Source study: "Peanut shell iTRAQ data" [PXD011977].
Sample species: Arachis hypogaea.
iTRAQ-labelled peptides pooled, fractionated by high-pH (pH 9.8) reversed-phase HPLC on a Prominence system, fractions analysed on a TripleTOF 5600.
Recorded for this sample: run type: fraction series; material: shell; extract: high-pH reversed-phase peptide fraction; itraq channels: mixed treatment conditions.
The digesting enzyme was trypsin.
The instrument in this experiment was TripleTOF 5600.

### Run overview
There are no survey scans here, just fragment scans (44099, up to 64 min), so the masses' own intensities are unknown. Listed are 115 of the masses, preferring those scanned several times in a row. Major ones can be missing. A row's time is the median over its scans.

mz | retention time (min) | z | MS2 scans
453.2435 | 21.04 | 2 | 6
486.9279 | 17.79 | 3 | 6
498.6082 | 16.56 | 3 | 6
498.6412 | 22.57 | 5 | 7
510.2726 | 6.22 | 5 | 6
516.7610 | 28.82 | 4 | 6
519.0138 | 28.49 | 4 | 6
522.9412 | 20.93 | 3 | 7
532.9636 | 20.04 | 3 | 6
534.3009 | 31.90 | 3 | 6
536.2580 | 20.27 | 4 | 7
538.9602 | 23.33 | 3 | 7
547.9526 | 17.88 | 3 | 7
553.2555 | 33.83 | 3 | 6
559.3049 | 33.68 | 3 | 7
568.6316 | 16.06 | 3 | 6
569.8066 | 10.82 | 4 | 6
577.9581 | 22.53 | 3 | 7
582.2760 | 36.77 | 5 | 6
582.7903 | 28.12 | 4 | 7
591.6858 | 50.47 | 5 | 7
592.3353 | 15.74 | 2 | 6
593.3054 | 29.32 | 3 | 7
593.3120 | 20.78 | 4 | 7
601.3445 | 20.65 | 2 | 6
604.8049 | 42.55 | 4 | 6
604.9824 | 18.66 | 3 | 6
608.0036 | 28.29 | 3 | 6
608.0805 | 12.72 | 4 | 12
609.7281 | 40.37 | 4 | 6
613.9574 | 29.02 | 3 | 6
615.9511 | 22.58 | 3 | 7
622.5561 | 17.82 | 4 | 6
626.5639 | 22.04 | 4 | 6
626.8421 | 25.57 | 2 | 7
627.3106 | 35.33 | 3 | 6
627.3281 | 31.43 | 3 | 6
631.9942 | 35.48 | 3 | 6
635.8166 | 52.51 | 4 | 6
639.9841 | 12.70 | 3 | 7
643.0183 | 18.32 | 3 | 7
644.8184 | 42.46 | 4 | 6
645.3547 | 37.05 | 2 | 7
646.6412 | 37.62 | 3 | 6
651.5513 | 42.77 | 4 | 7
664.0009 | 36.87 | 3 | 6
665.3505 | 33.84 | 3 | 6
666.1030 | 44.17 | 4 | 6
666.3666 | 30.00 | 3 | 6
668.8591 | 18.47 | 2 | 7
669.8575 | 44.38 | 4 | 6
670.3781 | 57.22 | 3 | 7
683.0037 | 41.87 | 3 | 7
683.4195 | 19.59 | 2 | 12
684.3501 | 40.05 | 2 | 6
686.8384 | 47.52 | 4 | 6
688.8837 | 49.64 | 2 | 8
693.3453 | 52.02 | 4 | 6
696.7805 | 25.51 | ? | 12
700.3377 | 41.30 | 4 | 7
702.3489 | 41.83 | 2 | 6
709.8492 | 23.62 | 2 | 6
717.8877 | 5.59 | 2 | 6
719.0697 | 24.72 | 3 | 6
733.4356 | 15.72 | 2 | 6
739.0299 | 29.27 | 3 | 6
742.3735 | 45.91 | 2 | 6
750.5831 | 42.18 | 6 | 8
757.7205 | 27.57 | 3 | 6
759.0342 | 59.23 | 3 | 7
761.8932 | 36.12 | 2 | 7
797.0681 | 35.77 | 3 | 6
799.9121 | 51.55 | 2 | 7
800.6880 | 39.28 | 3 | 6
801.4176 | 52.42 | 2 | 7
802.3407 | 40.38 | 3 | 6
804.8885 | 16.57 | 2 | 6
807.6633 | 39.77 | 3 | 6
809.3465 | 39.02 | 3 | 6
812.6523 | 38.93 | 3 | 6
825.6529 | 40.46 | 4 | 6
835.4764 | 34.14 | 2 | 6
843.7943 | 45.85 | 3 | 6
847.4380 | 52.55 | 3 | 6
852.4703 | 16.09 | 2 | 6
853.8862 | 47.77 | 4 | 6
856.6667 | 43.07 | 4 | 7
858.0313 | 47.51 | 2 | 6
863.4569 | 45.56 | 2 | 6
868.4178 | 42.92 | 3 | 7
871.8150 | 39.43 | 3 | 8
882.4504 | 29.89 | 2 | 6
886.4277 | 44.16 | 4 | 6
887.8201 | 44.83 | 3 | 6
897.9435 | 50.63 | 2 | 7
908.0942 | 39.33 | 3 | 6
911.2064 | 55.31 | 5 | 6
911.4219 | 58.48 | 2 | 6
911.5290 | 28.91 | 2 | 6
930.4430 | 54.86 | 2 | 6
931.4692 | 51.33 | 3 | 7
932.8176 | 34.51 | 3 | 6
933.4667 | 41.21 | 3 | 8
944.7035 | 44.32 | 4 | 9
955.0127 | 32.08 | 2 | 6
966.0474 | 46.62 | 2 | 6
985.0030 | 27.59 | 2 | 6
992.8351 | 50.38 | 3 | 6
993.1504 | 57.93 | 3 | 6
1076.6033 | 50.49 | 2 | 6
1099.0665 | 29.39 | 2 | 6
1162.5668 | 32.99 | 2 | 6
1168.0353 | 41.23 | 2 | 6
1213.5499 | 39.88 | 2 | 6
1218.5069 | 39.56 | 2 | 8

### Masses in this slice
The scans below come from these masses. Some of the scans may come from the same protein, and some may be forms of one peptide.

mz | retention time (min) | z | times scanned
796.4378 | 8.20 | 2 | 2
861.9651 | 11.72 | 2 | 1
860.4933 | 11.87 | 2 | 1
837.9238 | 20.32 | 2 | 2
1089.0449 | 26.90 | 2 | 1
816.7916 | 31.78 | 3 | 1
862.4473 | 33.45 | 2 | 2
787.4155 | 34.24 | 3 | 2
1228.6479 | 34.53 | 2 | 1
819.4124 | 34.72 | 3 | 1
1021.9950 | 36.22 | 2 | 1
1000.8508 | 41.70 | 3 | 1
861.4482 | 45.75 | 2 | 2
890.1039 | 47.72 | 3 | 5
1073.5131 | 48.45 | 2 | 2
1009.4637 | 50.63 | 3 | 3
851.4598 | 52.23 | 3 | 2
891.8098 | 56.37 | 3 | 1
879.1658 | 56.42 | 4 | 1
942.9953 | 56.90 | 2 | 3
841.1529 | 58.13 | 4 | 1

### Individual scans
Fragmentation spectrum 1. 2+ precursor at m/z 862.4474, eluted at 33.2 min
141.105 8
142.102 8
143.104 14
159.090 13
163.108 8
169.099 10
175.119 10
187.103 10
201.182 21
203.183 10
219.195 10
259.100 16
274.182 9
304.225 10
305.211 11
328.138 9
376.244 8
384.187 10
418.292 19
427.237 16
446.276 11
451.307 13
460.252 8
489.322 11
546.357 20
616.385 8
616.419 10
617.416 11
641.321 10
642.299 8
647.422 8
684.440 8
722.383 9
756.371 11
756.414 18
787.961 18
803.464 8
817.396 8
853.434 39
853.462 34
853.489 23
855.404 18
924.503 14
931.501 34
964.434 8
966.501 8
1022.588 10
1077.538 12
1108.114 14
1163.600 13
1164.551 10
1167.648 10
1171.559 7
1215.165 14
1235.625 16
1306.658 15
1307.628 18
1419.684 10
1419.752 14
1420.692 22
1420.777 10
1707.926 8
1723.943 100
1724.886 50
Peptide: (itraq8)-LAASLFGGSSQPER (confidence 0.99)
Fragment matches:
141.105 8 unknown
142.102 8 unknown
143.104 14 unknown
159.090 13 unknown
163.108 8 unknown
169.099 10 unknown
175.119 10 y(1)+
187.103 10 unknown
201.182 21 unknown
203.183 10 unknown
219.195 10 unknown
259.100 16 unknown
274.182 9 unknown
304.225 10 unknown
305.211 11 cleaved tag
328.138 9 unknown
376.244 8 unknown
384.187 10 y(3)-NH3+
418.292 19 b(1)+
427.237 16 unknown
446.276 11 unknown
451.307 13 unknown
460.252 8 unknown
489.322 11 unknown
546.357 20 unknown
616.385 8 unknown
616.419 10 unknown
617.416 11 unknown
641.321 10 unknown
642.299 8 unknown
647.422 8 unknown
684.440 8 unknown
722.383 9 unknown
756.371 11 unknown
756.414 18 unknown
787.961 18 unknown
803.464 8 unknown
817.396 8 y(8)+
853.434 39 unknown
853.462 34 precursor-H2O++
853.489 23 unknown
855.404 18 unknown
924.503 14 unknown
931.501 34 unknown
964.434 8 y(9)+
966.501 8 unknown
1022.588 10 unknown
1077.538 12 y(10)+
1108.114 14 unknown
1163.600 13 unknown
1164.551 10 y(11)+
1167.648 10 unknown
1171.559 7 unknown
1215.165 14 unknown
1235.625 16 y(12)+
1306.658 15 y(13)+
1307.628 18 unknown
1419.684 10 unknown
1419.752 14 unknown
1420.692 22 unknown
1420.777 10 b(12)+
1707.926 8 unknown
1723.943 100 precursor+
1724.886 50 unknown

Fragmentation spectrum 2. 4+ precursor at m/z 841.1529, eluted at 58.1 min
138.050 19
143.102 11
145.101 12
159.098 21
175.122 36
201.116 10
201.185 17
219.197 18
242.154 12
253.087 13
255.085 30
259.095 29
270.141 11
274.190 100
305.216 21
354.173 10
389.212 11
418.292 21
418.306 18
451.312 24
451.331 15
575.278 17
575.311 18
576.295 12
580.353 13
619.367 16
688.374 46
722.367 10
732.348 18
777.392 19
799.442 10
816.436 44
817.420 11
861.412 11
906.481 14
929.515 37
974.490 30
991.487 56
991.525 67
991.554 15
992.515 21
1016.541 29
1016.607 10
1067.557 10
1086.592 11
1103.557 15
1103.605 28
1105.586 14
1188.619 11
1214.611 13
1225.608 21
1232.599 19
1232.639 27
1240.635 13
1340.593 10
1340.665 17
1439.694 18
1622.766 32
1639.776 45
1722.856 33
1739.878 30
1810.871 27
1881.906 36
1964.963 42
Peptide: (itraq8)-ISGGAWDPHDVNSVAATFESSLQLWDVR (confidence 0.99)
Fragment matches:
138.050 19 unknown
143.102 11 unknown
145.101 12 unknown
159.098 21 unknown
175.122 36 y(1)+
201.116 10 unknown
201.185 17 unknown
219.197 18 unknown
242.154 12 unknown
253.087 13 unknown
255.085 30 unknown
259.095 29 unknown
270.141 11 unknown
274.190 100 y(2)+
305.216 21 unknown
354.173 10 unknown
389.212 11 y(3)+
418.292 21 b(1)+
418.306 18 unknown
451.312 24 unknown
451.331 15 unknown
575.278 17 unknown
575.311 18 unknown
576.295 12 unknown
580.353 13 unknown
619.367 16 b(4)+
688.374 46 y(5)+
722.367 10 unknown
732.348 18 y(12)-NH3++
777.392 19 b(12)++
799.442 10 unknown
816.436 44 y(6)+
817.420 11 unknown
861.412 11 unknown
906.481 14 unknown
929.515 37 y(7)+
974.490 30 unknown
991.487 56 unknown
991.525 67 b(7)+
991.554 15 unknown
992.515 21 unknown
1016.541 29 y(8)+
1016.607 10 unknown
1067.557 10 unknown
1086.592 11 unknown
1103.557 15 unknown
1103.605 28 y(9)+
1105.586 14 unknown
1188.619 11 unknown
1214.611 13 y(10)-H2O+
1225.608 21 b(9)+
1232.599 19 unknown
1232.639 27 y(10)+
1240.635 13 unknown
1340.593 10 unknown
1340.665 17 b(10)+
1439.694 18 b(11)+
1622.766 32 b(13)-H2O+
1639.776 45 unknown
1722.856 33 b(14)-NH3+
1739.878 30 b(14)+
1810.871 27 b(15)+
1881.906 36 b(16)+
1964.963 42 b(17)-H2O+

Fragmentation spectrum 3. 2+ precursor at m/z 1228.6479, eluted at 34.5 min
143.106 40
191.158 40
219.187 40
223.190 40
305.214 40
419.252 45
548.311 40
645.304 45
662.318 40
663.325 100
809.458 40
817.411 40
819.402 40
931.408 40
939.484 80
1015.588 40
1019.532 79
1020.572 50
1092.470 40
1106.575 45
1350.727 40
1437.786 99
Peptide: (itraq8)-NEDGVSLSALNLMNQDK(itraq8) (confidence 0.90)
Fragment matches:
143.106 40 unknown
191.158 40 unknown
219.187 40 unknown
223.190 40 unknown
305.214 40 cleaved tag
419.252 45 b(1)+
548.311 40 unknown
645.304 45 b(3)-H2O+
662.318 40 unknown
663.325 100 b(3)+
809.458 40 unknown
817.411 40 unknown
819.402 40 b(5)+
931.408 40 unknown
939.484 80 y(5)+
1015.588 40 unknown
1019.532 79 b(7)+
1020.572 50 unknown
1092.470 40 unknown
1106.575 45 b(8)+
1350.727 40 y(9)+
1437.786 99 y(10)+

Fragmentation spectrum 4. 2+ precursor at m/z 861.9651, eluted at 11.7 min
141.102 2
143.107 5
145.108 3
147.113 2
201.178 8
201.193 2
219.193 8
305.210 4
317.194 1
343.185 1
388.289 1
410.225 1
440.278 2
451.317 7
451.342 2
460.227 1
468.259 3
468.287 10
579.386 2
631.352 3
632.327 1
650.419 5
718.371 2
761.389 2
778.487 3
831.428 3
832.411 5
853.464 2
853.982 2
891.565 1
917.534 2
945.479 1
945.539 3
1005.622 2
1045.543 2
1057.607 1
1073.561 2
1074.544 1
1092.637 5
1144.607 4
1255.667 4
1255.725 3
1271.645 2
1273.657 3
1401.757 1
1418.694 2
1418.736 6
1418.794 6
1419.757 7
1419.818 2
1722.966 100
Peptide: (itraq8)-YYSNLQAQK(itraq8) (confidence 0.99)
Fragment matches:
141.102 2 unknown
143.107 5 unknown
145.108 3 unknown
147.113 2 unknown
201.178 8 unknown
201.193 2 unknown
219.193 8 unknown
305.210 4 unknown
317.194 1 unknown
343.185 1 unknown
388.289 1 unknown
410.225 1 unknown
440.278 2 a(1)+
451.317 7 y(1)+
451.342 2 unknown
460.227 1 unknown
468.259 3 unknown
468.287 10 b(1)+
579.386 2 y(2)+
631.352 3 b(2)+
632.327 1 unknown
650.419 5 y(3)+
718.371 2 b(3)+
761.389 2 unknown
778.487 3 y(4)+
831.428 3 unknown
832.411 5 b(4)+
853.464 2 precursor-NH3++
853.982 2 unknown
891.565 1 y(5)+
917.534 2 unknown
945.479 1 unknown
945.539 3 unknown
1005.622 2 y(6)+
1045.543 2 unknown
1057.607 1 unknown
1073.561 2 b(6)+
1074.544 1 unknown
1092.637 5 y(7)+
1144.607 4 b(7)+
1255.667 4 unknown
1255.725 3 y(8)+
1271.645 2 unknown
1273.657 3 unknown
1401.757 1 unknown
1418.694 2 unknown
1418.736 6 unknown
1418.794 6 unknown
1419.757 7 unknown
1419.818 2 unknown
1722.966 100 precursor+

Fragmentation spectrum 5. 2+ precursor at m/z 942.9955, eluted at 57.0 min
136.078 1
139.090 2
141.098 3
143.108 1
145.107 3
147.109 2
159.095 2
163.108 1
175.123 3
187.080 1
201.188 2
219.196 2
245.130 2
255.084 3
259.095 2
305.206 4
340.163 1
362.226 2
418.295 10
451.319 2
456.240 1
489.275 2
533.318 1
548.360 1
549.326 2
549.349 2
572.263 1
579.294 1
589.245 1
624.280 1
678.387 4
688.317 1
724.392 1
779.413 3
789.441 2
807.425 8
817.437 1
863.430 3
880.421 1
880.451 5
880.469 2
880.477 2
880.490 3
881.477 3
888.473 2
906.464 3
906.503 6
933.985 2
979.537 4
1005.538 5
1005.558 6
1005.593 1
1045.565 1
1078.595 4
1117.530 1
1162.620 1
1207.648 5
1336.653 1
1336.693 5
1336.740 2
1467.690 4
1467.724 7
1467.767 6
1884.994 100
Peptide: (itraq8)-LMEEVVPFFQSVR (confidence 0.99)
Fragment matches:
136.078 1 unknown
139.090 2 unknown
141.098 3 unknown
143.108 1 unknown
145.107 3 unknown
147.109 2 unknown
159.095 2 unknown
163.108 1 unknown
175.123 3 unknown
187.080 1 unknown
201.188 2 unknown
219.196 2 unknown
245.130 2 unknown
255.084 3 unknown
259.095 2 unknown
305.206 4 unknown
340.163 1 unknown
362.226 2 unknown
418.295 10 b(1)+
451.319 2 unknown
456.240 1 unknown
489.275 2 y(4)+
533.318 1 unknown
548.360 1 unknown
549.326 2 unknown
549.349 2 unknown
572.263 1 unknown
579.294 1 unknown
589.245 1 unknown
624.280 1 unknown
678.387 4 b(3)+
688.317 1 unknown
724.392 1 unknown
779.413 3 unknown
789.441 2 unknown
807.425 8 b(4)+
817.437 1 unknown
863.430 3 y(7)-NH3+
880.421 1 unknown
880.451 5 unknown
880.469 2 y(7)+
880.477 2 unknown
880.490 3 unknown
881.477 3 unknown
888.473 2 b(5)-H2O+
906.464 3 unknown
906.503 6 b(5)+
933.985 2 unknown
979.537 4 y(8)+
1005.538 5 unknown
1005.558 6 b(6)+
1005.593 1 unknown
1045.565 1 unknown
1078.595 4 y(9)+
1117.530 1 unknown
1162.620 1 unknown
1207.648 5 y(10)+
1336.653 1 unknown
1336.693 5 y(11)+
1336.740 2 unknown
1467.690 4 unknown
1467.724 7 y(12)+
1467.767 6 unknown
1884.994 100 unknown

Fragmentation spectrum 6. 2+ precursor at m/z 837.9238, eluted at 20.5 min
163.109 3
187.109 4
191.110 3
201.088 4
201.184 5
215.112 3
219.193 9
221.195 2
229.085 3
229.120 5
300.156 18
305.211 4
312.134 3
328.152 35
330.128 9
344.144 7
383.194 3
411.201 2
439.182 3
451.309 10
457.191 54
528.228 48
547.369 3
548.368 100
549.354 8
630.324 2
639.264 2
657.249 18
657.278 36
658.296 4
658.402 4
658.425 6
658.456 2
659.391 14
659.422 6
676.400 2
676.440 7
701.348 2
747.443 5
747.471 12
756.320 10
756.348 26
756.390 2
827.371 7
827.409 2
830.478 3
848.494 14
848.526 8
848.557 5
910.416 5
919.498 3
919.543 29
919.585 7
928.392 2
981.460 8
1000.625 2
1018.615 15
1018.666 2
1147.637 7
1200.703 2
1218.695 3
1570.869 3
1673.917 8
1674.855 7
Peptide: (ac)-ADVEAEVATAQPK(itraq8) (confidence 0.99)
Fragment matches:
163.109 3 unknown
187.109 4 unknown
191.110 3 unknown
201.088 4 a(2)+
201.184 5 unknown
215.112 3 unknown
219.193 9 unknown
221.195 2 unknown
229.085 3 b(2)+
229.120 5 internal VE
300.156 18 a(3)+
305.211 4 cleaved tag
312.134 3 unknown
328.152 35 b(3)+
330.128 9 internal EAE
344.144 7 internal DVE
383.194 3 unknown
411.201 2 unknown
439.182 3 b(4)-H2O+
451.309 10 unknown
457.191 54 b(4)+
528.228 48 b(5)+
547.369 3 unknown
548.368 100 y(2)+
549.354 8 unknown
630.324 2 unknown
639.264 2 b(6)-H2O+
657.249 18 unknown
657.278 36 b(6)+
658.296 4 unknown
658.402 4 unknown
658.425 6 unknown
658.456 2 unknown
659.391 14 y(3)-NH3+
659.422 6 unknown
676.400 2 unknown
676.440 7 y(3)+
701.348 2 unknown
747.443 5 unknown
747.471 12 y(4)+
756.320 10 unknown
756.348 26 b(7)+
756.390 2 unknown
827.371 7 b(8)+
827.409 2 unknown
830.478 3 unknown
848.494 14 unknown
848.526 8 y(5)+
848.557 5 unknown
910.416 5 b(9)-H2O+
919.498 3 unknown
919.543 29 y(6)+
919.585 7 unknown
928.392 2 unknown
981.460 8 b(10)-H2O+
1000.625 2 y(7)-H2O+
1018.615 15 y(7)+
1018.666 2 unknown
1147.637 7 unknown
1200.703 2 y(9)-H2O+
1218.695 3 y(9)+
1570.869 3 unknown
1673.917 8 unknown
1674.855 7 unknown

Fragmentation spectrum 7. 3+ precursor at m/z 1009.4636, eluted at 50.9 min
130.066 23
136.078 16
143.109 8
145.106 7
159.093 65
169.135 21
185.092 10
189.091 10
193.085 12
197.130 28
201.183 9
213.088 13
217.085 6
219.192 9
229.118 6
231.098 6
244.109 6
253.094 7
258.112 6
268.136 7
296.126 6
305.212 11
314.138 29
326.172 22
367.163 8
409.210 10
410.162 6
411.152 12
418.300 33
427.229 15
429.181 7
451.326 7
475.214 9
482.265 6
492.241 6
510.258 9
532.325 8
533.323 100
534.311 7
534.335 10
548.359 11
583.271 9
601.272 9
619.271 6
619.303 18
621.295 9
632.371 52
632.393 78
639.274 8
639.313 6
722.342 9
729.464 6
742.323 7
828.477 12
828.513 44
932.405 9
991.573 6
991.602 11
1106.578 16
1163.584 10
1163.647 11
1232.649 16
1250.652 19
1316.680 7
Peptide: (itraq8)-IDVPVYDGSWTEWGANPDTPVETSS (confidence 0.90)
Fragment matches:
130.066 23 unknown
136.078 16 imm Y
143.109 8 unknown
145.106 7 unknown
159.093 65 imm W
169.135 21 internal VP-CO
185.092 10 internal PD-CO
189.091 10 unknown
193.085 12 y(2)+
197.130 28 internal VP
201.183 9 unknown
213.088 13 internal PD
217.085 6 unknown
219.192 9 unknown
229.118 6 internal VE
231.098 6 internal TE
244.109 6 internal WG
253.094 7 unknown
258.112 6 unknown
268.136 7 unknown
296.126 6 unknown
305.212 11 cleaved tag
314.138 29 unknown
326.172 22 internal PVE
367.163 8 unknown
409.210 10 unknown
410.162 6 unknown
411.152 12 unknown
418.300 33 b(1)+
427.229 15 unknown
429.181 7 unknown
451.326 7 unknown
475.214 9 unknown
482.265 6 unknown
492.241 6 unknown
510.258 9 internal PDTPV
532.325 8 unknown
533.323 100 b(2)+
534.311 7 unknown
534.335 10 unknown
548.359 11 unknown
583.271 9 unknown
601.272 9 y(6)-H2O+
619.271 6 internal PVYDGS
619.303 18 y(6)+
621.295 9 unknown
632.371 52 unknown
632.393 78 b(3)+
639.274 8 unknown
639.313 6 unknown
722.342 9 unknown
729.464 6 unknown
742.323 7 unknown
828.477 12 unknown
828.513 44 b(5)+
932.405 9 y(9)+
991.573 6 b(6)+
991.602 11 unknown
1106.578 16 unknown
1163.584 10 unknown
1163.647 11 b(8)+
1232.649 16 b(9)-H2O+
1250.652 19 b(9)+
1316.680 7 unknown

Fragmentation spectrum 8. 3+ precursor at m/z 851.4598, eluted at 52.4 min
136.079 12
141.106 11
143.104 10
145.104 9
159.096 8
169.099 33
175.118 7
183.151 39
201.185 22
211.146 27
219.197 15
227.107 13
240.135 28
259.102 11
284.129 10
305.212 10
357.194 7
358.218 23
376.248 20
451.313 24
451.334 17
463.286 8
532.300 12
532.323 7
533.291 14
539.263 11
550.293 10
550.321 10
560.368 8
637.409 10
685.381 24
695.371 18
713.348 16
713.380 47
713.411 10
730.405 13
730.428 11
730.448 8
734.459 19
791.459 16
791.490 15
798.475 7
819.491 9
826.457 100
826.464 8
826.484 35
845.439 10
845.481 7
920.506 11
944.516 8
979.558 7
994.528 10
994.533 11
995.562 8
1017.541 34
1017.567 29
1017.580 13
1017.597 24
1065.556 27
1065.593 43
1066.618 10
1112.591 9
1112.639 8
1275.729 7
Peptide: (itraq8)-ASSYIPAAPIFLPEGPWK(itraq8) (confidence 0.99)
Fragment matches:
136.079 12 imm Y
141.106 11 unknown
143.104 10 unknown
145.104 9 unknown
159.096 8 unknown
169.099 33 unknown
175.118 7 unknown
183.151 39 unknown
201.185 22 unknown
211.146 27 unknown
219.197 15 unknown
227.107 13 unknown
240.135 28 internal PAA
259.102 11 unknown
284.129 10 unknown
305.212 10 cleaved tag
357.194 7 unknown
358.218 23 unknown
376.248 20 b(1)+
451.313 24 y(1)+
451.334 17 unknown
463.286 8 b(2)+
532.300 12 b(3)-H2O+
532.323 7 unknown
533.291 14 unknown
539.263 11 unknown
550.293 10 unknown
550.321 10 b(3)+
560.368 8 unknown
637.409 10 y(2)+
685.381 24 a(4)+
695.371 18 b(4)-H2O+
713.348 16 unknown
713.380 47 b(4)+
713.411 10 unknown
730.405 13 unknown
730.428 11 unknown
730.448 8 unknown
734.459 19 y(3)+
791.459 16 y(4)+
791.490 15 unknown
798.475 7 unknown
819.491 9 unknown
826.457 100 unknown
826.464 8 b(5)+
826.484 35 unknown
845.439 10 unknown
845.481 7 precursor-H2O+++
920.506 11 y(5)+
944.516 8 unknown
979.558 7 unknown
994.528 10 unknown
994.533 11 b(7)+
995.562 8 unknown
1017.541 34 unknown
1017.567 29 y(6)+
1017.580 13 unknown
1017.597 24 unknown
1065.556 27 unknown
1065.593 43 b(8)+
1066.618 10 unknown
1112.591 9 unknown
1112.639 8 y(7)-H2O+
1275.729 7 b(10)+

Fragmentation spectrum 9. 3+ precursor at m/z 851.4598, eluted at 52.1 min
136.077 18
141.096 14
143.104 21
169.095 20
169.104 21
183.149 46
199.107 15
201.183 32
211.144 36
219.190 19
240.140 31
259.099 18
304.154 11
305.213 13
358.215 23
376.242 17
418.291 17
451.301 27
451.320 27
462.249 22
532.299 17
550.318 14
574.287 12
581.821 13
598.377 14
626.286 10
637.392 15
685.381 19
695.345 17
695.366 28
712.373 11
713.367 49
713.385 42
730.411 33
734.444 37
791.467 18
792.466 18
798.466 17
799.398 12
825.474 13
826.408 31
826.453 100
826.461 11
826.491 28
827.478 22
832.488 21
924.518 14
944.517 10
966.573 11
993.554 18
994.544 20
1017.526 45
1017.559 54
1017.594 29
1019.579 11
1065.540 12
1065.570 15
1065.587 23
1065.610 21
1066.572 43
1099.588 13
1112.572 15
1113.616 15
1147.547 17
Same precursor as scan 8 and at about the same time. Shared peaks include scan 8's b(4)+, b(5)+, b(7)+, b(8)+, y(1)+, y(3)+, y(4)+ and y(6)+.
Peptide: (itraq8)-ASSYIPAAPIFLPEGPWK(itraq8) (confidence 0.99)
Fragment matches:
136.077 18 imm Y
141.096 14 unknown
143.104 21 unknown
169.095 20 unknown
169.104 21 unknown
183.149 46 unknown
199.107 15 unknown
201.183 32 unknown
211.144 36 unknown
219.190 19 unknown
240.140 31 unknown
259.099 18 unknown
304.154 11 unknown
305.213 13 cleaved tag
358.215 23 unknown
376.242 17 unknown
418.291 17 unknown
451.301 27 unknown
451.320 27 y(1)+
462.249 22 unknown
532.299 17 b(3)-H2O+
550.318 14 b(3)+
574.287 12 unknown
581.821 13 unknown
598.377 14 unknown
626.286 10 unknown
637.392 15 y(2)+
685.381 19 a(4)+
695.345 17 unknown
695.366 28 b(4)-H2O+
712.373 11 unknown
713.367 49 unknown
713.385 42 b(4)+
730.411 33 unknown
734.444 37 y(3)+
791.467 18 y(4)+
792.466 18 y(4)+ isotope
798.466 17 a(5)+
799.398 12 unknown
825.474 13 unknown
826.408 31 unknown
826.453 100 unknown
826.461 11 b(5)+
826.491 28 unknown
827.478 22 unknown
832.488 21 unknown
924.518 14 unknown
944.517 10 unknown
966.573 11 unknown
993.554 18 y(15)-NH3++
994.544 20 b(7)+
1017.526 45 unknown
1017.559 54 y(6)+
1017.594 29 unknown
1019.579 11 unknown
1065.540 12 unknown
1065.570 15 unknown
1065.587 23 b(8)+
1065.610 21 unknown
1066.572 43 unknown
1099.588 13 unknown
1112.572 15 unknown
1113.616 15 y(7)-NH3+
1147.547 17 unknown

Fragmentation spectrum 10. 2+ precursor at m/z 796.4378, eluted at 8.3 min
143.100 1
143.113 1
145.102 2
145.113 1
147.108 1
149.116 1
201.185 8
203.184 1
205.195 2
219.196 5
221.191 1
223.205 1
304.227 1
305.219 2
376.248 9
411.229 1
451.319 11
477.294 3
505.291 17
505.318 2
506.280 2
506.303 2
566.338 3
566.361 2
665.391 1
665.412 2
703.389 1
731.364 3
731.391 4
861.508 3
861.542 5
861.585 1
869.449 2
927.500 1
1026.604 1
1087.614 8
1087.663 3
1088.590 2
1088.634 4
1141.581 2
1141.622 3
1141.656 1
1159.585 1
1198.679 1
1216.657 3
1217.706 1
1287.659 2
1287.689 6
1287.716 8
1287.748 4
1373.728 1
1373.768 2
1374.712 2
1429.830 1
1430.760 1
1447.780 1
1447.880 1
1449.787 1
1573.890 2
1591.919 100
Peptide: (itraq8)-AEPEPVVDK(itraq8) (confidence 0.99)
Fragment matches:
143.100 1 unknown
143.113 1 unknown
145.102 2 unknown
145.113 1 unknown
147.108 1 unknown
149.116 1 unknown
201.185 8 unknown
203.184 1 unknown
205.195 2 unknown
219.196 5 unknown
221.191 1 unknown
223.205 1 unknown
304.227 1 unknown
305.219 2 unknown
376.248 9 b(1)+
411.229 1 unknown
451.319 11 y(1)+
477.294 3 a(2)+
505.291 17 b(2)+
505.318 2 unknown
506.280 2 unknown
506.303 2 unknown
566.338 3 y(2)+
566.361 2 unknown
665.391 1 unknown
665.412 2 y(3)+
703.389 1 a(4)+
731.364 3 unknown
731.391 4 b(4)+
861.508 3 unknown
861.542 5 y(5)+
861.585 1 unknown
869.449 2 unknown
927.500 1 b(6)+
1026.604 1 unknown
1087.614 8 y(7)+
1087.663 3 unknown
1088.590 2 unknown
1088.634 4 unknown
1141.581 2 unknown
1141.622 3 b(8)+
1141.656 1 unknown
1159.585 1 unknown
1198.679 1 y(8)-H2O+
1216.657 3 y(8)+
1217.706 1 unknown
1287.659 2 unknown
1287.689 6 unknown
1287.716 8 unknown
1287.748 4 unknown
1373.728 1 unknown
1373.768 2 unknown
1374.712 2 unknown
1429.830 1 unknown
1430.760 1 unknown
1447.780 1 unknown
1447.880 1 unknown
1449.787 1 unknown
1573.890 2 unknown
1591.919 100 precursor+

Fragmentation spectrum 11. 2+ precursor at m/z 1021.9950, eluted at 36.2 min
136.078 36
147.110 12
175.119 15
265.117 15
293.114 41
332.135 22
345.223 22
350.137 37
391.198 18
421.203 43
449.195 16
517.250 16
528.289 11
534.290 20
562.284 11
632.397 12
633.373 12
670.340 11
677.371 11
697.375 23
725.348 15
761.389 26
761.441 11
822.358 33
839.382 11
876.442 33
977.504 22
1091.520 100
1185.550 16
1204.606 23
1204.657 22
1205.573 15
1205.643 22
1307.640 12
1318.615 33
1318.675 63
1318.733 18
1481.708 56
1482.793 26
Peptide: YEGVLYNINTDESSIGLR (confidence 0.99)
Fragment matches:
136.078 36 imm Y
147.110 12 unknown
175.119 15 y(1)+
265.117 15 a(2)+
293.114 41 b(2)+
332.135 22 unknown
345.223 22 y(3)+
350.137 37 b(3)+
391.198 18 internal LYN
421.203 43 a(4)+
449.195 16 b(4)+
517.250 16 unknown
528.289 11 unknown
534.290 20 a(5)+
562.284 11 b(5)+
632.397 12 unknown
633.373 12 unknown
670.340 11 unknown
677.371 11 unknown
697.375 23 unknown
725.348 15 b(6)+
761.389 26 unknown
761.441 11 unknown
822.358 33 b(7)-NH3+
839.382 11 b(7)+
876.442 33 y(8)+
977.504 22 y(9)+
1091.520 100 y(10)+
1185.550 16 unknown
1204.606 23 y(11)+
1204.657 22 unknown
1205.573 15 unknown
1205.643 22 unknown
1307.640 12 unknown
1318.615 33 unknown
1318.675 63 y(12)+
1318.733 18 unknown
1481.708 56 y(13)+
1482.793 26 unknown

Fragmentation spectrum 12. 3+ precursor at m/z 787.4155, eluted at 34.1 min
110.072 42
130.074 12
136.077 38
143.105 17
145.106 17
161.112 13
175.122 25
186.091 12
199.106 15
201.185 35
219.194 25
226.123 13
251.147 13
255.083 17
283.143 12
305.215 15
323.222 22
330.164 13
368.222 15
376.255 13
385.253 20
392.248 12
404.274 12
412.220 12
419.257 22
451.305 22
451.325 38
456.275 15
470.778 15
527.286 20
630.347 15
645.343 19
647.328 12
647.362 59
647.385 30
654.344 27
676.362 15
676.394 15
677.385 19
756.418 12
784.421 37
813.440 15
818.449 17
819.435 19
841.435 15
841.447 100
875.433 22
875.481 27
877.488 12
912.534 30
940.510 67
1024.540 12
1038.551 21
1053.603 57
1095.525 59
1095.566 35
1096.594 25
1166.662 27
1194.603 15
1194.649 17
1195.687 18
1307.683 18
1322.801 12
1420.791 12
Peptide: (itraq8)-NLDHGVLLVGYGAAGYAPIR (confidence 0.99)
Fragment matches:
110.072 42 imm H
130.074 12 unknown
136.077 38 imm Y
143.105 17 unknown
145.106 17 unknown
161.112 13 unknown
175.122 25 y(1)+
186.091 12 unknown
199.106 15 unknown
201.185 35 unknown
219.194 25 unknown
226.123 13 unknown
251.147 13 unknown
255.083 17 unknown
283.143 12 unknown
305.215 15 cleaved tag
323.222 22 unknown
330.164 13 unknown
368.222 15 unknown
376.255 13 unknown
385.253 20 y(3)+
392.248 12 unknown
404.274 12 unknown
412.220 12 b(5)-H2O++
419.257 22 b(1)+
451.305 22 unknown
451.325 38 unknown
456.275 15 unknown
470.778 15 unknown
527.286 20 unknown
630.347 15 b(3)-NH3+
645.343 19 unknown
647.328 12 unknown
647.362 59 b(3)+
647.385 30 unknown
654.344 27 unknown
676.362 15 unknown
676.394 15 unknown
677.385 19 unknown
756.418 12 unknown
784.421 37 b(4)+
813.440 15 unknown
818.449 17 y(8)+
819.435 19 unknown
841.435 15 unknown
841.447 100 b(5)+
875.433 22 unknown
875.481 27 y(9)+
877.488 12 unknown
912.534 30 unknown
940.510 67 b(6)+
1024.540 12 unknown
1038.551 21 y(10)+
1053.603 57 b(7)+
1095.525 59 unknown
1095.566 35 y(11)+
1096.594 25 unknown
1166.662 27 b(8)+
1194.603 15 unknown
1194.649 17 y(12)+
1195.687 18 unknown
1307.683 18 unknown
1322.801 12 unknown
1420.791 12 y(14)+

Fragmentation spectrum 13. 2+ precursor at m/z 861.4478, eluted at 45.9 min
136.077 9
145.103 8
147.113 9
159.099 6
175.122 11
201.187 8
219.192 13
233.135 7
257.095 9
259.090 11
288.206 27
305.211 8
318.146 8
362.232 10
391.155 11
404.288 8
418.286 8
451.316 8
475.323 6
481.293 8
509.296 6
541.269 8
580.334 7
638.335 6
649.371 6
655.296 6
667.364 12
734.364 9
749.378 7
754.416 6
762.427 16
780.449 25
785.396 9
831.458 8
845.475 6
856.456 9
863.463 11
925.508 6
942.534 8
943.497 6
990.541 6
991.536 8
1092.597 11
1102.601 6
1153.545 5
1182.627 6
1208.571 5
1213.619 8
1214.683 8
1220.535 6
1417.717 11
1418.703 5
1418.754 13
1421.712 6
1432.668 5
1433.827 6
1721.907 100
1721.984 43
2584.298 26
Peptide: (itraq8)-GFASIPEAIEDIR (confidence 0.99)
Fragment matches:
136.077 9 unknown
145.103 8 unknown
147.113 9 unknown
159.099 6 unknown
175.122 11 y(1)+
201.187 8 unknown
219.192 13 unknown
233.135 7 unknown
257.095 9 unknown
259.090 11 unknown
288.206 27 y(2)+
305.211 8 cleaved tag
318.146 8 unknown
362.232 10 b(1)+
391.155 11 unknown
404.288 8 unknown
418.286 8 unknown
451.316 8 unknown
475.323 6 unknown
481.293 8 unknown
509.296 6 b(2)+
541.269 8 unknown
580.334 7 b(3)+
638.335 6 unknown
649.371 6 unknown
655.296 6 unknown
667.364 12 b(4)+
734.364 9 unknown
749.378 7 unknown
754.416 6 unknown
762.427 16 b(5)-H2O+
780.449 25 b(5)+
785.396 9 unknown
831.458 8 unknown
845.475 6 unknown
856.456 9 unknown
863.463 11 unknown
925.508 6 unknown
942.534 8 unknown
943.497 6 unknown
990.541 6 unknown
991.536 8 unknown
1092.597 11 unknown
1102.601 6 unknown
1153.545 5 unknown
1182.627 6 unknown
1208.571 5 unknown
1213.619 8 y(11)+
1214.683 8 unknown
1220.535 6 unknown
1417.717 11 unknown
1418.703 5 unknown
1418.754 13 unknown
1421.712 6 unknown
1432.668 5 unknown
1433.827 6 unknown
1721.907 100 unknown
1721.984 43 unknown
2584.298 26 unknown

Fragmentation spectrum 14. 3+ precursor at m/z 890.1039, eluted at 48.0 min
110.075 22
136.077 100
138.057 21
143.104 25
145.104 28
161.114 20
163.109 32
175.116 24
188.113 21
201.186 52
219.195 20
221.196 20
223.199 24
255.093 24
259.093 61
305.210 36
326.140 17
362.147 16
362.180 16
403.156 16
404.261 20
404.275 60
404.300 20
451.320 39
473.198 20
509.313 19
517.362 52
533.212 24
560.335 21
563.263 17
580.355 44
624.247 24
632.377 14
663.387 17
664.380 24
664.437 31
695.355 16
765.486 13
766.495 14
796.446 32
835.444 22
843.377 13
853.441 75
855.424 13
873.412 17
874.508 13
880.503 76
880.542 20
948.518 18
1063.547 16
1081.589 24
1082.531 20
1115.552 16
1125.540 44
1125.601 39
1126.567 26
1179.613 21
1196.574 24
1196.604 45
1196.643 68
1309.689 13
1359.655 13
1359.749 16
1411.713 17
Peptide: (itraq8)-VLFTDMNAYEVDLGTDEK(itraq8) (confidence 0.99)
Fragment matches:
110.075 22 unknown
136.077 100 imm Y
138.057 21 unknown
143.104 25 unknown
145.104 28 unknown
161.114 20 unknown
163.109 32 unknown
175.116 24 unknown
188.113 21 unknown
201.186 52 unknown
219.195 20 unknown
221.196 20 unknown
223.199 24 unknown
255.093 24 unknown
259.093 61 unknown
305.210 36 unknown
326.140 17 unknown
362.147 16 unknown
362.180 16 unknown
403.156 16 unknown
404.261 20 unknown
404.275 60 b(1)+
404.300 20 unknown
451.320 39 y(1)+
473.198 20 unknown
509.313 19 unknown
517.362 52 b(2)+
533.212 24 unknown
560.335 21 unknown
563.263 17 unknown
580.355 44 y(2)+
624.247 24 unknown
632.377 14 unknown
663.387 17 unknown
664.380 24 unknown
664.437 31 b(3)+
695.355 16 unknown
765.486 13 b(4)+
766.495 14 unknown
796.446 32 y(4)+
835.444 22 y(5)-H2O+
843.377 13 unknown
853.441 75 y(5)+
855.424 13 unknown
873.412 17 unknown
874.508 13 unknown
880.503 76 b(5)+
880.542 20 unknown
948.518 18 y(6)-H2O+
1063.547 16 y(7)-H2O+
1081.589 24 y(7)+
1082.531 20 unknown
1115.552 16 unknown
1125.540 44 unknown
1125.601 39 b(7)+
1126.567 26 unknown
1179.613 21 b(8)-NH3+
1196.574 24 unknown
1196.604 45 unknown
1196.643 68 b(8)+
1309.689 13 y(9)+
1359.655 13 unknown
1359.749 16 unknown
1411.713 17 unknown

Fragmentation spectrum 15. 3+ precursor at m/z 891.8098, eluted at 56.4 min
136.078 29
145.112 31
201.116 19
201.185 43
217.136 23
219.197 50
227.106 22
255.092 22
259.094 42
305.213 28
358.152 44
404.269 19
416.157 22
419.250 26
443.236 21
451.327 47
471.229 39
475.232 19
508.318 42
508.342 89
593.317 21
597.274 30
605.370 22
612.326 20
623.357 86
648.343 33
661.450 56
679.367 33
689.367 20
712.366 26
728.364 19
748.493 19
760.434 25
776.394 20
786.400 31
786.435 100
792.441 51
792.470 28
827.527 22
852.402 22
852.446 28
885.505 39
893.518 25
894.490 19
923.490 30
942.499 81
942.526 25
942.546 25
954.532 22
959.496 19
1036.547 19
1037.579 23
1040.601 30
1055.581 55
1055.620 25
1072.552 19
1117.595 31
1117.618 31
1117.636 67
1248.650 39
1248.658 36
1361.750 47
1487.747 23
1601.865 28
Peptide: (itraq8)-NM(ox)IIVPEMIGSIIGVYN(deam)GK(itraq8) (confidence 0.95)
Fragment matches:
136.078 29 imm Y
145.112 31 unknown
201.116 19 unknown
201.185 43 unknown
217.136 23 unknown
219.197 50 unknown
227.106 22 unknown
255.092 22 unknown
259.094 42 unknown
305.213 28 cleaved tag
358.152 44 unknown
404.269 19 unknown
416.157 22 unknown
419.250 26 b(1)+
443.236 21 unknown
451.327 47 y(1)+
471.229 39 internal PEMI
475.232 19 unknown
508.318 42 unknown
508.342 89 y(2)+
593.317 21 unknown
597.274 30 unknown
605.370 22 unknown
612.326 20 unknown
623.357 86 y(3)+
648.343 33 unknown
661.450 56 unknown
679.367 33 b(3)+
689.367 20 unknown
712.366 26 unknown
728.364 19 unknown
748.493 19 unknown
760.434 25 unknown
776.394 20 unknown
786.400 31 unknown
786.435 100 y(4)+
792.441 51 unknown
792.470 28 b(4)+
827.527 22 unknown
852.402 22 unknown
852.446 28 unknown
885.505 39 y(5)+
893.518 25 unknown
894.490 19 unknown
923.490 30 unknown
942.499 81 unknown
942.526 25 y(6)+
942.546 25 unknown
954.532 22 unknown
959.496 19 unknown
1036.547 19 unknown
1037.579 23 unknown
1040.601 30 unknown
1055.581 55 unknown
1055.620 25 y(7)+
1072.552 19 unknown
1117.595 31 unknown
1117.618 31 b(7)+
1117.636 67 unknown
1248.650 39 unknown
1248.658 36 b(8)+
1361.750 47 b(9)+
1487.747 23 unknown
1601.865 28 b(12)-NH3+

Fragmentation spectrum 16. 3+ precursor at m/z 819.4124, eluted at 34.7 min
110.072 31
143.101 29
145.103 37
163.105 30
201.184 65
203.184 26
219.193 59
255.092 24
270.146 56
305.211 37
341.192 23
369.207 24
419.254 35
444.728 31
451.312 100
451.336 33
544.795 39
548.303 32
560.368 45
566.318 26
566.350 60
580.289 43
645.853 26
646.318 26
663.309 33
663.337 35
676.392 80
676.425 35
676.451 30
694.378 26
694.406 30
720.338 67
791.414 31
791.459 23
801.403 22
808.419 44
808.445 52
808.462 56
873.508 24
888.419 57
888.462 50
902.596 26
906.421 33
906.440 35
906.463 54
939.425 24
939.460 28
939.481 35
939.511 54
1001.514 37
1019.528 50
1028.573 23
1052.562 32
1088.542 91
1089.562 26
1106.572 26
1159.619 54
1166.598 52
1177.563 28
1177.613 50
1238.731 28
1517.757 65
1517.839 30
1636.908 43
Same neutral mass as scan 3, at another charge and at about the same time. The peaks in common include that scan's b(1)+, b(3)+, b(7)+, b(8)+ and y(5)+.
Peptide: (itraq8)-NEDGVSLSALNLMNQDK(itraq8) (confidence 0.99)
Fragment matches:
110.072 31 unknown
143.101 29 unknown
145.103 37 unknown
163.105 30 unknown
201.184 65 unknown
203.184 26 unknown
219.193 59 unknown
255.092 24 unknown
270.146 56 unknown
305.211 37 cleaved tag
341.192 23 unknown
369.207 24 unknown
419.254 35 b(1)+
444.728 31 unknown
451.312 100 y(1)+
451.336 33 unknown
544.795 39 unknown
548.303 32 b(2)+
560.368 45 unknown
566.318 26 unknown
566.350 60 y(2)+
580.289 43 unknown
645.853 26 unknown
646.318 26 unknown
663.309 33 unknown
663.337 35 b(3)+
676.392 80 y(3)-H2O+
676.425 35 unknown
676.451 30 unknown
694.378 26 unknown
694.406 30 y(3)+
720.338 67 b(4)+
791.414 31 y(4)-NH3+
791.459 23 unknown
801.403 22 b(5)-H2O+
808.419 44 unknown
808.445 52 y(4)+
808.462 56 unknown
873.508 24 unknown
888.419 57 b(6)-H2O+
888.462 50 unknown
902.596 26 unknown
906.421 33 unknown
906.440 35 b(6)+
906.463 54 unknown
939.425 24 unknown
939.460 28 unknown
939.481 35 y(5)+
939.511 54 unknown
1001.514 37 b(7)-H2O+
1019.528 50 b(7)+
1028.573 23 unknown
1052.562 32 y(6)+
1088.542 91 b(8)-H2O+
1089.562 26 unknown
1106.572 26 b(8)+
1159.619 54 unknown
1166.598 52 y(7)+
1177.563 28 unknown
1177.613 50 b(9)+
1238.731 28 unknown
1517.757 65 unknown
1517.839 30 b(12)+
1636.908 43 unknown

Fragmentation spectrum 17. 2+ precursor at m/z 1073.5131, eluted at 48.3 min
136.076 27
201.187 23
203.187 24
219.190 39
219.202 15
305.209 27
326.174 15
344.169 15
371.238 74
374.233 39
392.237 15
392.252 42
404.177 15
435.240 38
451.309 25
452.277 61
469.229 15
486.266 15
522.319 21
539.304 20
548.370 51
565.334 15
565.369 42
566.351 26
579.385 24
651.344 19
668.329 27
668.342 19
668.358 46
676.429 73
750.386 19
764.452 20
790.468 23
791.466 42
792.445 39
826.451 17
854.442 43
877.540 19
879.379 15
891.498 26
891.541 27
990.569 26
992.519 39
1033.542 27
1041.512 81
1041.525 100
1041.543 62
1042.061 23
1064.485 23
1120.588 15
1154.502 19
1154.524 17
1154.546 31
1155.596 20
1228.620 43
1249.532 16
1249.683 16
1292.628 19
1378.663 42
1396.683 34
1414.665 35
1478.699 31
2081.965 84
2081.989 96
Peptide: (itraq8)-SFEWGQDIESLDM(ox)LR (confidence 0.99)
Fragment matches:
136.076 27 unknown
201.187 23 unknown
203.187 24 unknown
219.190 39 unknown
219.202 15 unknown
305.209 27 unknown
326.174 15 unknown
344.169 15 unknown
371.238 74 unknown
374.233 39 unknown
392.237 15 unknown
392.252 42 b(1)+
404.177 15 unknown
435.240 38 y(3)+
451.309 25 unknown
452.277 61 unknown
469.229 15 unknown
486.266 15 unknown
522.319 21 unknown
539.304 20 unknown
548.370 51 unknown
565.334 15 unknown
565.369 42 unknown
566.351 26 unknown
579.385 24 unknown
651.344 19 unknown
668.329 27 unknown
668.342 19 unknown
668.358 46 b(3)+
676.429 73 unknown
750.386 19 y(6)+
764.452 20 unknown
790.468 23 unknown
791.466 42 unknown
792.445 39 unknown
826.451 17 a(4)+
854.442 43 b(4)+
877.540 19 unknown
879.379 15 unknown
891.498 26 unknown
891.541 27 unknown
990.569 26 unknown
992.519 39 y(8)+
1033.542 27 unknown
1041.512 81 unknown
1041.525 100 precursor-CH4SO++
1041.543 62 unknown
1042.061 23 unknown
1064.485 23 unknown
1120.588 15 unknown
1154.502 19 unknown
1154.524 17 unknown
1154.546 31 b(7)+
1155.596 20 unknown
1228.620 43 y(11)-CH4SO+
1249.532 16 unknown
1249.683 16 unknown
1292.628 19 y(11)+
1378.663 42 b(9)-H2O+
1396.683 34 b(9)+
1414.665 35 unknown
1478.699 31 y(12)+
2081.965 84 unknown
2081.989 96 unknown

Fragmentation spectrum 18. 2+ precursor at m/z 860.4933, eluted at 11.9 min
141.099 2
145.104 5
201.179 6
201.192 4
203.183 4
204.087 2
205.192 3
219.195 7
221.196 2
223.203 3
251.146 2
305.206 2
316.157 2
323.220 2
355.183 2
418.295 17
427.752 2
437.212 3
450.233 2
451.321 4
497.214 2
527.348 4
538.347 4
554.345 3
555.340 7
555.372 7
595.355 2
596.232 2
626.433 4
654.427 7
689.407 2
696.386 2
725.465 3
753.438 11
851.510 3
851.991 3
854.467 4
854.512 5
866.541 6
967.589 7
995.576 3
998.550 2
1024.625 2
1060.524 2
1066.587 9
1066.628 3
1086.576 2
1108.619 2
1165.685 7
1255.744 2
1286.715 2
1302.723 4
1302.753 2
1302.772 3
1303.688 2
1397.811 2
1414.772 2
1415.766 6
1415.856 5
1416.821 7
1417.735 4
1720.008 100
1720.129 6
Peptide: (itraq8)-LHVAEIGTGSK(itraq8) (confidence 0.99)
Fragment matches:
141.099 2 unknown
145.104 5 unknown
201.179 6 unknown
201.192 4 unknown
203.183 4 unknown
204.087 2 unknown
205.192 3 unknown
219.195 7 unknown
221.196 2 unknown
223.203 3 unknown
251.146 2 unknown
305.206 2 unknown
316.157 2 unknown
323.220 2 unknown
355.183 2 unknown
418.295 17 b(1)+
427.752 2 b(5)++
437.212 3 unknown
450.233 2 unknown
451.321 4 y(1)+
497.214 2 unknown
527.348 4 unknown
538.347 4 y(2)+
554.345 3 unknown
555.340 7 unknown
555.372 7 unknown
595.355 2 unknown
596.232 2 unknown
626.433 4 a(3)+
654.427 7 b(3)+
689.407 2 unknown
696.386 2 unknown
725.465 3 b(4)+
753.438 11 y(5)+
851.510 3 precursor-H2O++
851.991 3 precursor-NH3++
854.467 4 unknown
854.512 5 b(5)+
866.541 6 y(6)+
967.589 7 b(6)+
995.576 3 y(7)+
998.550 2 unknown
1024.625 2 b(7)+
1060.524 2 unknown
1066.587 9 y(8)+
1066.628 3 unknown
1086.576 2 unknown
1108.619 2 unknown
1165.685 7 y(9)+
1255.744 2 unknown
1286.715 2 unknown
1302.723 4 y(10)+
1302.753 2 unknown
1302.772 3 unknown
1303.688 2 unknown
1397.811 2 unknown
1414.772 2 unknown
1415.766 6 unknown
1415.856 5 unknown
1416.821 7 unknown
1417.735 4 unknown
1720.008 100 unknown
1720.129 6 unknown

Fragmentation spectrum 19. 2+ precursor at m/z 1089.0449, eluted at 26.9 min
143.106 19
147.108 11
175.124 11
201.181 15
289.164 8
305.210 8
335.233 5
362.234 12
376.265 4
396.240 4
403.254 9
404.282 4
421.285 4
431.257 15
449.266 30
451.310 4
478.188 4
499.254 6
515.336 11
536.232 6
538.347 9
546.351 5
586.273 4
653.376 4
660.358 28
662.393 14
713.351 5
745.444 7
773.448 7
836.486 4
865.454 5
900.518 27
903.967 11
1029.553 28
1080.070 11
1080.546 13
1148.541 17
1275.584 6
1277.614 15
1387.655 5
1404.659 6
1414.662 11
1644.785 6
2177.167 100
Peptide: (itraq8)-GSPNIEMDEHTFLINR (confidence 0.99)
Fragment matches:
143.106 19 unknown
147.108 11 unknown
175.124 11 unknown
201.181 15 unknown
289.164 8 y(2)+
305.210 8 unknown
335.233 5 unknown
362.234 12 b(1)+
376.265 4 unknown
396.240 4 unknown
403.254 9 unknown
404.282 4 unknown
421.285 4 unknown
431.257 15 b(2)-H2O+
449.266 30 b(2)+
451.310 4 unknown
478.188 4 unknown
499.254 6 unknown
515.336 11 y(4)+
536.232 6 unknown
538.347 9 unknown
546.351 5 unknown
586.273 4 unknown
653.376 4 unknown
660.358 28 b(4)+
662.393 14 y(5)+
713.351 5 unknown
745.444 7 y(6)-H2O+
773.448 7 b(5)+
836.486 4 unknown
865.454 5 unknown
900.518 27 y(7)+
903.967 11 unknown
1029.553 28 y(8)+
1080.070 11 unknown
1080.546 13 precursor-NH3++
1148.541 17 b(8)+
1275.584 6 unknown
1277.614 15 b(9)+
1387.655 5 y(11)-NH3+
1404.659 6 y(11)+
1414.662 11 b(10)+
1644.785 6 b(12)-H2O+
2177.167 100 unknown

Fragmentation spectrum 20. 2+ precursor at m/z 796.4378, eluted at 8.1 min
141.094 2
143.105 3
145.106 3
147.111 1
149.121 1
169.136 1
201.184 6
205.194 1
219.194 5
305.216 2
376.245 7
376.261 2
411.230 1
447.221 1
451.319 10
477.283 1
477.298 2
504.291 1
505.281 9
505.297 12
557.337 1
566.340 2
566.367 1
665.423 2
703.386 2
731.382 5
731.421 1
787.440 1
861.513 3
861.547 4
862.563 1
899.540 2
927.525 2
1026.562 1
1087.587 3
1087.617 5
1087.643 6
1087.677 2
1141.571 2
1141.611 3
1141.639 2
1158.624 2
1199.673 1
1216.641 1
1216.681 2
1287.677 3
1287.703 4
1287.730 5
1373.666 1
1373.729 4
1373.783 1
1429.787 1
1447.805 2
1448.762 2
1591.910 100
Same precursor as scan 10 and at about the same time. Shared peaks include that scan's b(4)+, b(8)+, y(1)+, y(2)+, y(3)+, y(5)+, y(7)+ and y(8)+.
Peptide: (itraq8)-AEPEPVVDK(itraq8) (confidence 0.99)
Fragment matches:
141.094 2 unknown
143.105 3 unknown
145.106 3 unknown
147.111 1 unknown
149.121 1 unknown
169.136 1 unknown
201.184 6 unknown
205.194 1 unknown
219.194 5 unknown
305.216 2 cleaved tag
376.245 7 b(1)+
376.261 2 unknown
411.230 1 unknown
447.221 1 unknown
451.319 10 y(1)+
477.283 1 unknown
477.298 2 a(2)+
504.291 1 unknown
505.281 9 unknown
505.297 12 b(2)+
557.337 1 unknown
566.340 2 y(2)+
566.367 1 unknown
665.423 2 y(3)+
703.386 2 unknown
731.382 5 b(4)+
731.421 1 unknown
787.440 1 precursor-H2O++
861.513 3 unknown
861.547 4 y(5)+
862.563 1 unknown
899.540 2 unknown
927.525 2 b(6)+
1026.562 1 b(7)+
1087.587 3 unknown
1087.617 5 y(7)+
1087.643 6 unknown
1087.677 2 unknown
1141.571 2 unknown
1141.611 3 b(8)+
1141.639 2 unknown
1158.624 2 unknown
1199.673 1 unknown
1216.641 1 unknown
1216.681 2 y(8)+
1287.677 3 unknown
1287.703 4 unknown
1287.730 5 unknown
1373.666 1 unknown
1373.729 4 unknown
1373.783 1 unknown
1429.787 1 unknown
1447.805 2 unknown
1448.762 2 unknown
1591.910 100 unknown

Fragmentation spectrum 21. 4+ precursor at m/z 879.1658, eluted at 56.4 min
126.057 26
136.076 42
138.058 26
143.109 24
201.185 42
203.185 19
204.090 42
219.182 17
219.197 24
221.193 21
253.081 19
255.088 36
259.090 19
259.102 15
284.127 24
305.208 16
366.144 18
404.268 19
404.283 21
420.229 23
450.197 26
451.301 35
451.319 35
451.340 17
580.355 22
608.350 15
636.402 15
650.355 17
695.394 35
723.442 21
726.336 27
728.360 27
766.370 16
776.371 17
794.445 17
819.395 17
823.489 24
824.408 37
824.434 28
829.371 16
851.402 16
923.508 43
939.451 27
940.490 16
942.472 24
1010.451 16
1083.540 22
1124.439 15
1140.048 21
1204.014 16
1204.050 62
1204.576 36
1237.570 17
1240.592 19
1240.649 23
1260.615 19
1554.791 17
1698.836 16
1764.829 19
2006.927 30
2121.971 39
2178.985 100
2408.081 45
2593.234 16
Peptide: (itraq8)-DVMDEDDLIERELEDGVELAVEDEK(itraq8) (confidence 0.99)
Fragment matches:
126.057 26 unknown
136.076 42 unknown
138.058 26 unknown
143.109 24 unknown
201.185 42 unknown
203.185 19 unknown
204.090 42 unknown
219.182 17 unknown
219.197 24 unknown
221.193 21 unknown
253.081 19 unknown
255.088 36 unknown
259.090 19 unknown
259.102 15 unknown
284.127 24 unknown
305.208 16 unknown
366.144 18 unknown
404.268 19 unknown
404.283 21 unknown
420.229 23 unknown
450.197 26 unknown
451.301 35 unknown
451.319 35 y(1)+
451.340 17 unknown
580.355 22 y(2)+
608.350 15 unknown
636.402 15 unknown
650.355 17 b(3)+
695.394 35 y(3)+
723.442 21 unknown
726.336 27 unknown
728.360 27 unknown
766.370 16 unknown
776.371 17 unknown
794.445 17 unknown
819.395 17 unknown
823.489 24 unknown
824.408 37 unknown
824.434 28 y(4)+
829.371 16 unknown
851.402 16 unknown
923.508 43 y(5)+
939.451 27 b(13)++
940.490 16 unknown
942.472 24 unknown
1010.451 16 unknown
1083.540 22 unknown
1124.439 15 unknown
1140.048 21 unknown
1204.014 16 unknown
1204.050 62 b(18)++
1204.576 36 unknown
1237.570 17 b(8)+
1240.592 19 unknown
1240.649 23 unknown
1260.615 19 b(19)++
1554.791 17 unknown
1698.836 16 unknown
1764.829 19 b(12)+
2006.927 30 b(14)+
2121.971 39 b(15)+
2178.985 100 b(16)+
2408.081 45 unknown
2593.234 16 unknown

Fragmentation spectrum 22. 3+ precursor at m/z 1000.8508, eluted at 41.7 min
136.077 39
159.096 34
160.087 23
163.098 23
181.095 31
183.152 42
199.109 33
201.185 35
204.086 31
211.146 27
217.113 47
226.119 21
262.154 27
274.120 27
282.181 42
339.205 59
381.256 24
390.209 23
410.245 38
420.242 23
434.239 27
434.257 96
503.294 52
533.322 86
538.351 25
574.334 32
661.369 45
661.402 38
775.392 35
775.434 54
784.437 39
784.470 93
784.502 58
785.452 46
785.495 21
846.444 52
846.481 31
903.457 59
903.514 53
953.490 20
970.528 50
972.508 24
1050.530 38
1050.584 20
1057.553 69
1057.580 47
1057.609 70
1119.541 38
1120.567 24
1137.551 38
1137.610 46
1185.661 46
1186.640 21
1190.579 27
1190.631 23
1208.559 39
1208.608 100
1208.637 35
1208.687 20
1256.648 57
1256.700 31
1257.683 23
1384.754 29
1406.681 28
Peptide: (itraq8)-EVQNAGFSAPTPIQAQSWPIALQSR (confidence 0.99)
Fragment matches:
136.077 39 unknown
159.096 34 unknown
160.087 23 unknown
163.098 23 unknown
181.095 31 unknown
183.152 42 unknown
199.109 33 unknown
201.185 35 unknown
204.086 31 unknown
211.146 27 unknown
217.113 47 unknown
226.119 21 unknown
262.154 27 y(2)+
274.120 27 unknown
282.181 42 internal PIA
339.205 59 internal PIQ
381.256 24 unknown
390.209 23 y(3)+
410.245 38 unknown
420.242 23 unknown
434.239 27 unknown
434.257 96 b(1)+
503.294 52 y(4)+
533.322 86 b(2)+
538.351 25 unknown
574.334 32 y(5)+
661.369 45 unknown
661.402 38 unknown
775.392 35 unknown
775.434 54 b(4)+
784.437 39 unknown
784.470 93 y(7)+
784.502 58 unknown
785.452 46 unknown
785.495 21 unknown
846.444 52 unknown
846.481 31 unknown
903.457 59 unknown
903.514 53 unknown
953.490 20 unknown
970.528 50 y(8)+
972.508 24 unknown
1050.530 38 unknown
1050.584 20 unknown
1057.553 69 unknown
1057.580 47 y(9)+
1057.609 70 unknown
1119.541 38 unknown
1120.567 24 b(8)-NH3+
1137.551 38 unknown
1137.610 46 unknown
1185.661 46 y(10)+
1186.640 21 unknown
1190.579 27 unknown
1190.631 23 b(9)-H2O+
1208.559 39 unknown
1208.608 100 b(9)+
1208.637 35 unknown
1208.687 20 unknown
1256.648 57 unknown
1256.700 31 unknown
1257.683 23 unknown
1384.754 29 y(12)+
1406.681 28 unknown

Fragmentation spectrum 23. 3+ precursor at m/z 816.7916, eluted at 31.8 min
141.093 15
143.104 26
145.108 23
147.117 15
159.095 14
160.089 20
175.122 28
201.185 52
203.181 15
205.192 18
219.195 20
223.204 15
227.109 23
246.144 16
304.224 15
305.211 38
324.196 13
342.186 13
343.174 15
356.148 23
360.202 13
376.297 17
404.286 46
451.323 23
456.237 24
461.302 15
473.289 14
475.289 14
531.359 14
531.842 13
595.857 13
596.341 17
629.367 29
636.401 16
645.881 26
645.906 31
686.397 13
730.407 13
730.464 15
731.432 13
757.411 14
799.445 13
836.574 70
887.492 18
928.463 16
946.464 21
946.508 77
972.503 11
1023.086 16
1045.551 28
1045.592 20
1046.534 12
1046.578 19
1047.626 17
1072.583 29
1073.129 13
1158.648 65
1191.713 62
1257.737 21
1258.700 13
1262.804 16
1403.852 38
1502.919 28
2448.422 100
Peptide: (itraq8)-VK(itraq8)PEEVLVESTGVIGQR (confidence 0.99)
Fragment matches:
141.093 15 unknown
143.104 26 unknown
145.108 23 unknown
147.117 15 unknown
159.095 14 unknown
160.089 20 unknown
175.122 28 y(1)+
201.185 52 unknown
203.181 15 unknown
205.192 18 unknown
219.195 20 unknown
223.204 15 unknown
227.109 23 unknown
246.144 16 unknown
304.224 15 unknown
305.211 38 cleaved tag
324.196 13 unknown
342.186 13 y(3)-H2O+
343.174 15 y(3)-NH3+
356.148 23 internal PEE
360.202 13 y(3)+
376.297 17 unknown
404.286 46 b(1)+
451.323 23 unknown
456.237 24 unknown
461.302 15 unknown
473.289 14 y(4)+
475.289 14 unknown
531.359 14 unknown
531.842 13 b(4)++
595.857 13 unknown
596.341 17 unknown
629.367 29 y(6)+
636.401 16 unknown
645.881 26 unknown
645.906 31 b(6)++
686.397 13 unknown
730.407 13 y(7)+
730.464 15 unknown
731.432 13 unknown
757.411 14 unknown
799.445 13 y(8)-H2O+
836.574 70 b(2)+
887.492 18 unknown
928.463 16 unknown
946.464 21 unknown
946.508 77 y(9)+
972.503 11 unknown
1023.086 16 y(16)++
1045.551 28 y(10)+
1045.592 20 unknown
1046.534 12 unknown
1046.578 19 unknown
1047.626 17 unknown
1072.583 29 unknown
1073.129 13 unknown
1158.648 65 y(11)+
1191.713 62 b(5)+
1257.737 21 y(12)+
1258.700 13 unknown
1262.804 16 unknown
1403.852 38 b(7)+
1502.919 28 b(8)+
2448.422 100 precursor+

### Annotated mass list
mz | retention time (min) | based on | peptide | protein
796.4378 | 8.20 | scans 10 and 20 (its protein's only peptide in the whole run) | (itraq8)-AEPEPVVDK(itraq8) | Uncharacterized protein (A0A445D4P4) (rests on one peptide)
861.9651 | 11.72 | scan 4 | (itraq8)-YYSNLQAQK(itraq8) | peroxidase (A0A445DIV1)
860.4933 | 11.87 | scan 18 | (itraq8)-LHVAEIGTGSK(itraq8) | AB hydrolase-1 domain-containing protein (A0A445A5E1)
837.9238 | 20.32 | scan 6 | (ac)-ADVEAEVATAQPK(itraq8) | Protein FAR1-RELATED SEQUENCE (A0A445CKC1)
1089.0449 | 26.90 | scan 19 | (itraq8)-GSPNIEMDEHTFLINR | phosphoenolpyruvate carboxykinase (ATP) (A0A445BU86)
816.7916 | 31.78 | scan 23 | (itraq8)-VK(itraq8)PEEVLVESTGVIGQR | Arginine biosynthesis bifunctional protein ArgJ, chloroplastic (A0A445AFY6)
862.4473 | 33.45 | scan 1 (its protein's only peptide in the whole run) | (itraq8)-LAASLFGGSSQPER | AP-4 complex subunit epsilon (A0A444WV44) (rests on one peptide)
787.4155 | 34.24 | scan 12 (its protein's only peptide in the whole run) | (itraq8)-NLDHGVLLVGYGAAGYAPIR | Cysteine proteinase (A0A444YGD5) (rests on one peptide)
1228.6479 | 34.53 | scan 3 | (itraq8)-NEDGVSLSALNLMNQDK(itraq8) | caffeate O-methyltransferase (A0A445B683)
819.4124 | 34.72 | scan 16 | (itraq8)-NEDGVSLSALNLMNQDK(itraq8) | caffeate O-methyltransferase (A0A445B683)
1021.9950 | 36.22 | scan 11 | YEGVLYNINTDESSIGLR | Protein decapping 5 (A0A444ZN50)
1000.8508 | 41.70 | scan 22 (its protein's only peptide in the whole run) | (itraq8)-EVQNAGFSAPTPIQAQSWPIALQSR | RNA helicase (A0A444YZ49) (rests on one peptide)
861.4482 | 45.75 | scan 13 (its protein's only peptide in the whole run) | (itraq8)-GFASIPEAIEDIR | GTP cyclohydrolase II (A0A445BAL0) (rests on one peptide)
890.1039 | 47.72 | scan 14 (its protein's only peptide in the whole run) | (itraq8)-VLFTDMNAYEVDLGTDEK(itraq8) | 20 kDa chaperonin-like (A0A6B9V6B8) (rests on one peptide)
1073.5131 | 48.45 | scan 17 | (itraq8)-SFEWGQDIESLDM(ox)LR | Stress-response A/B barrel domain-containing protein (A0A444Y7G3)
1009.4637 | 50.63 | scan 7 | (itraq8)-IDVPVYDGSWTEWGANPDTPVETSS | Sulfurtransferase (A0A444Y0H7)
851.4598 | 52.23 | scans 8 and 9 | (itraq8)-ASSYIPAAPIFLPEGPWK(itraq8) | Arginine biosynthesis bifunctional protein ArgJ, chloroplastic (A0A445AFY6)
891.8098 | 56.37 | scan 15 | (itraq8)-NM(ox)IIVPEMIGSIIGVYN(deam)GK(itraq8) | Protein FAR1-RELATED SEQUENCE (A0A445CKC1)
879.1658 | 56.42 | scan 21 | (itraq8)-DVMDEDDLIERELEDGVELAVEDEK(itraq8) | B-like cyclin (A0A445DHE7)
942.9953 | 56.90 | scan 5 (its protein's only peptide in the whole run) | (itraq8)-LMEEVVPFFQSVR | UDP-arabinopyranose mutase (A0A445DCU5) (rests on one peptide)
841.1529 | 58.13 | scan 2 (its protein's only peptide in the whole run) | (itraq8)-ISGGAWDPHDVNSVAATFESSLQLWDVR | EIPR1-like beta-propeller domain-containing protein (A0A445ERI0) (rests on one peptide)

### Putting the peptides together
- Scans 6 and 15: 2 peptides of Protein FAR1-RELATED SEQUENCE (Ahy_A06g026381, A0A445CKC1). These scans cover residues 10-22 and 96-114 of its 590 residues.
- Scans 8, 9 and 23: 2 peptides of Arginine biosynthesis bifunctional protein ArgJ, chloroplastic (Ahy_B02g059035, A0A445AFY6). These scans cover residues 46-63 and 166-182 of its 471 residues.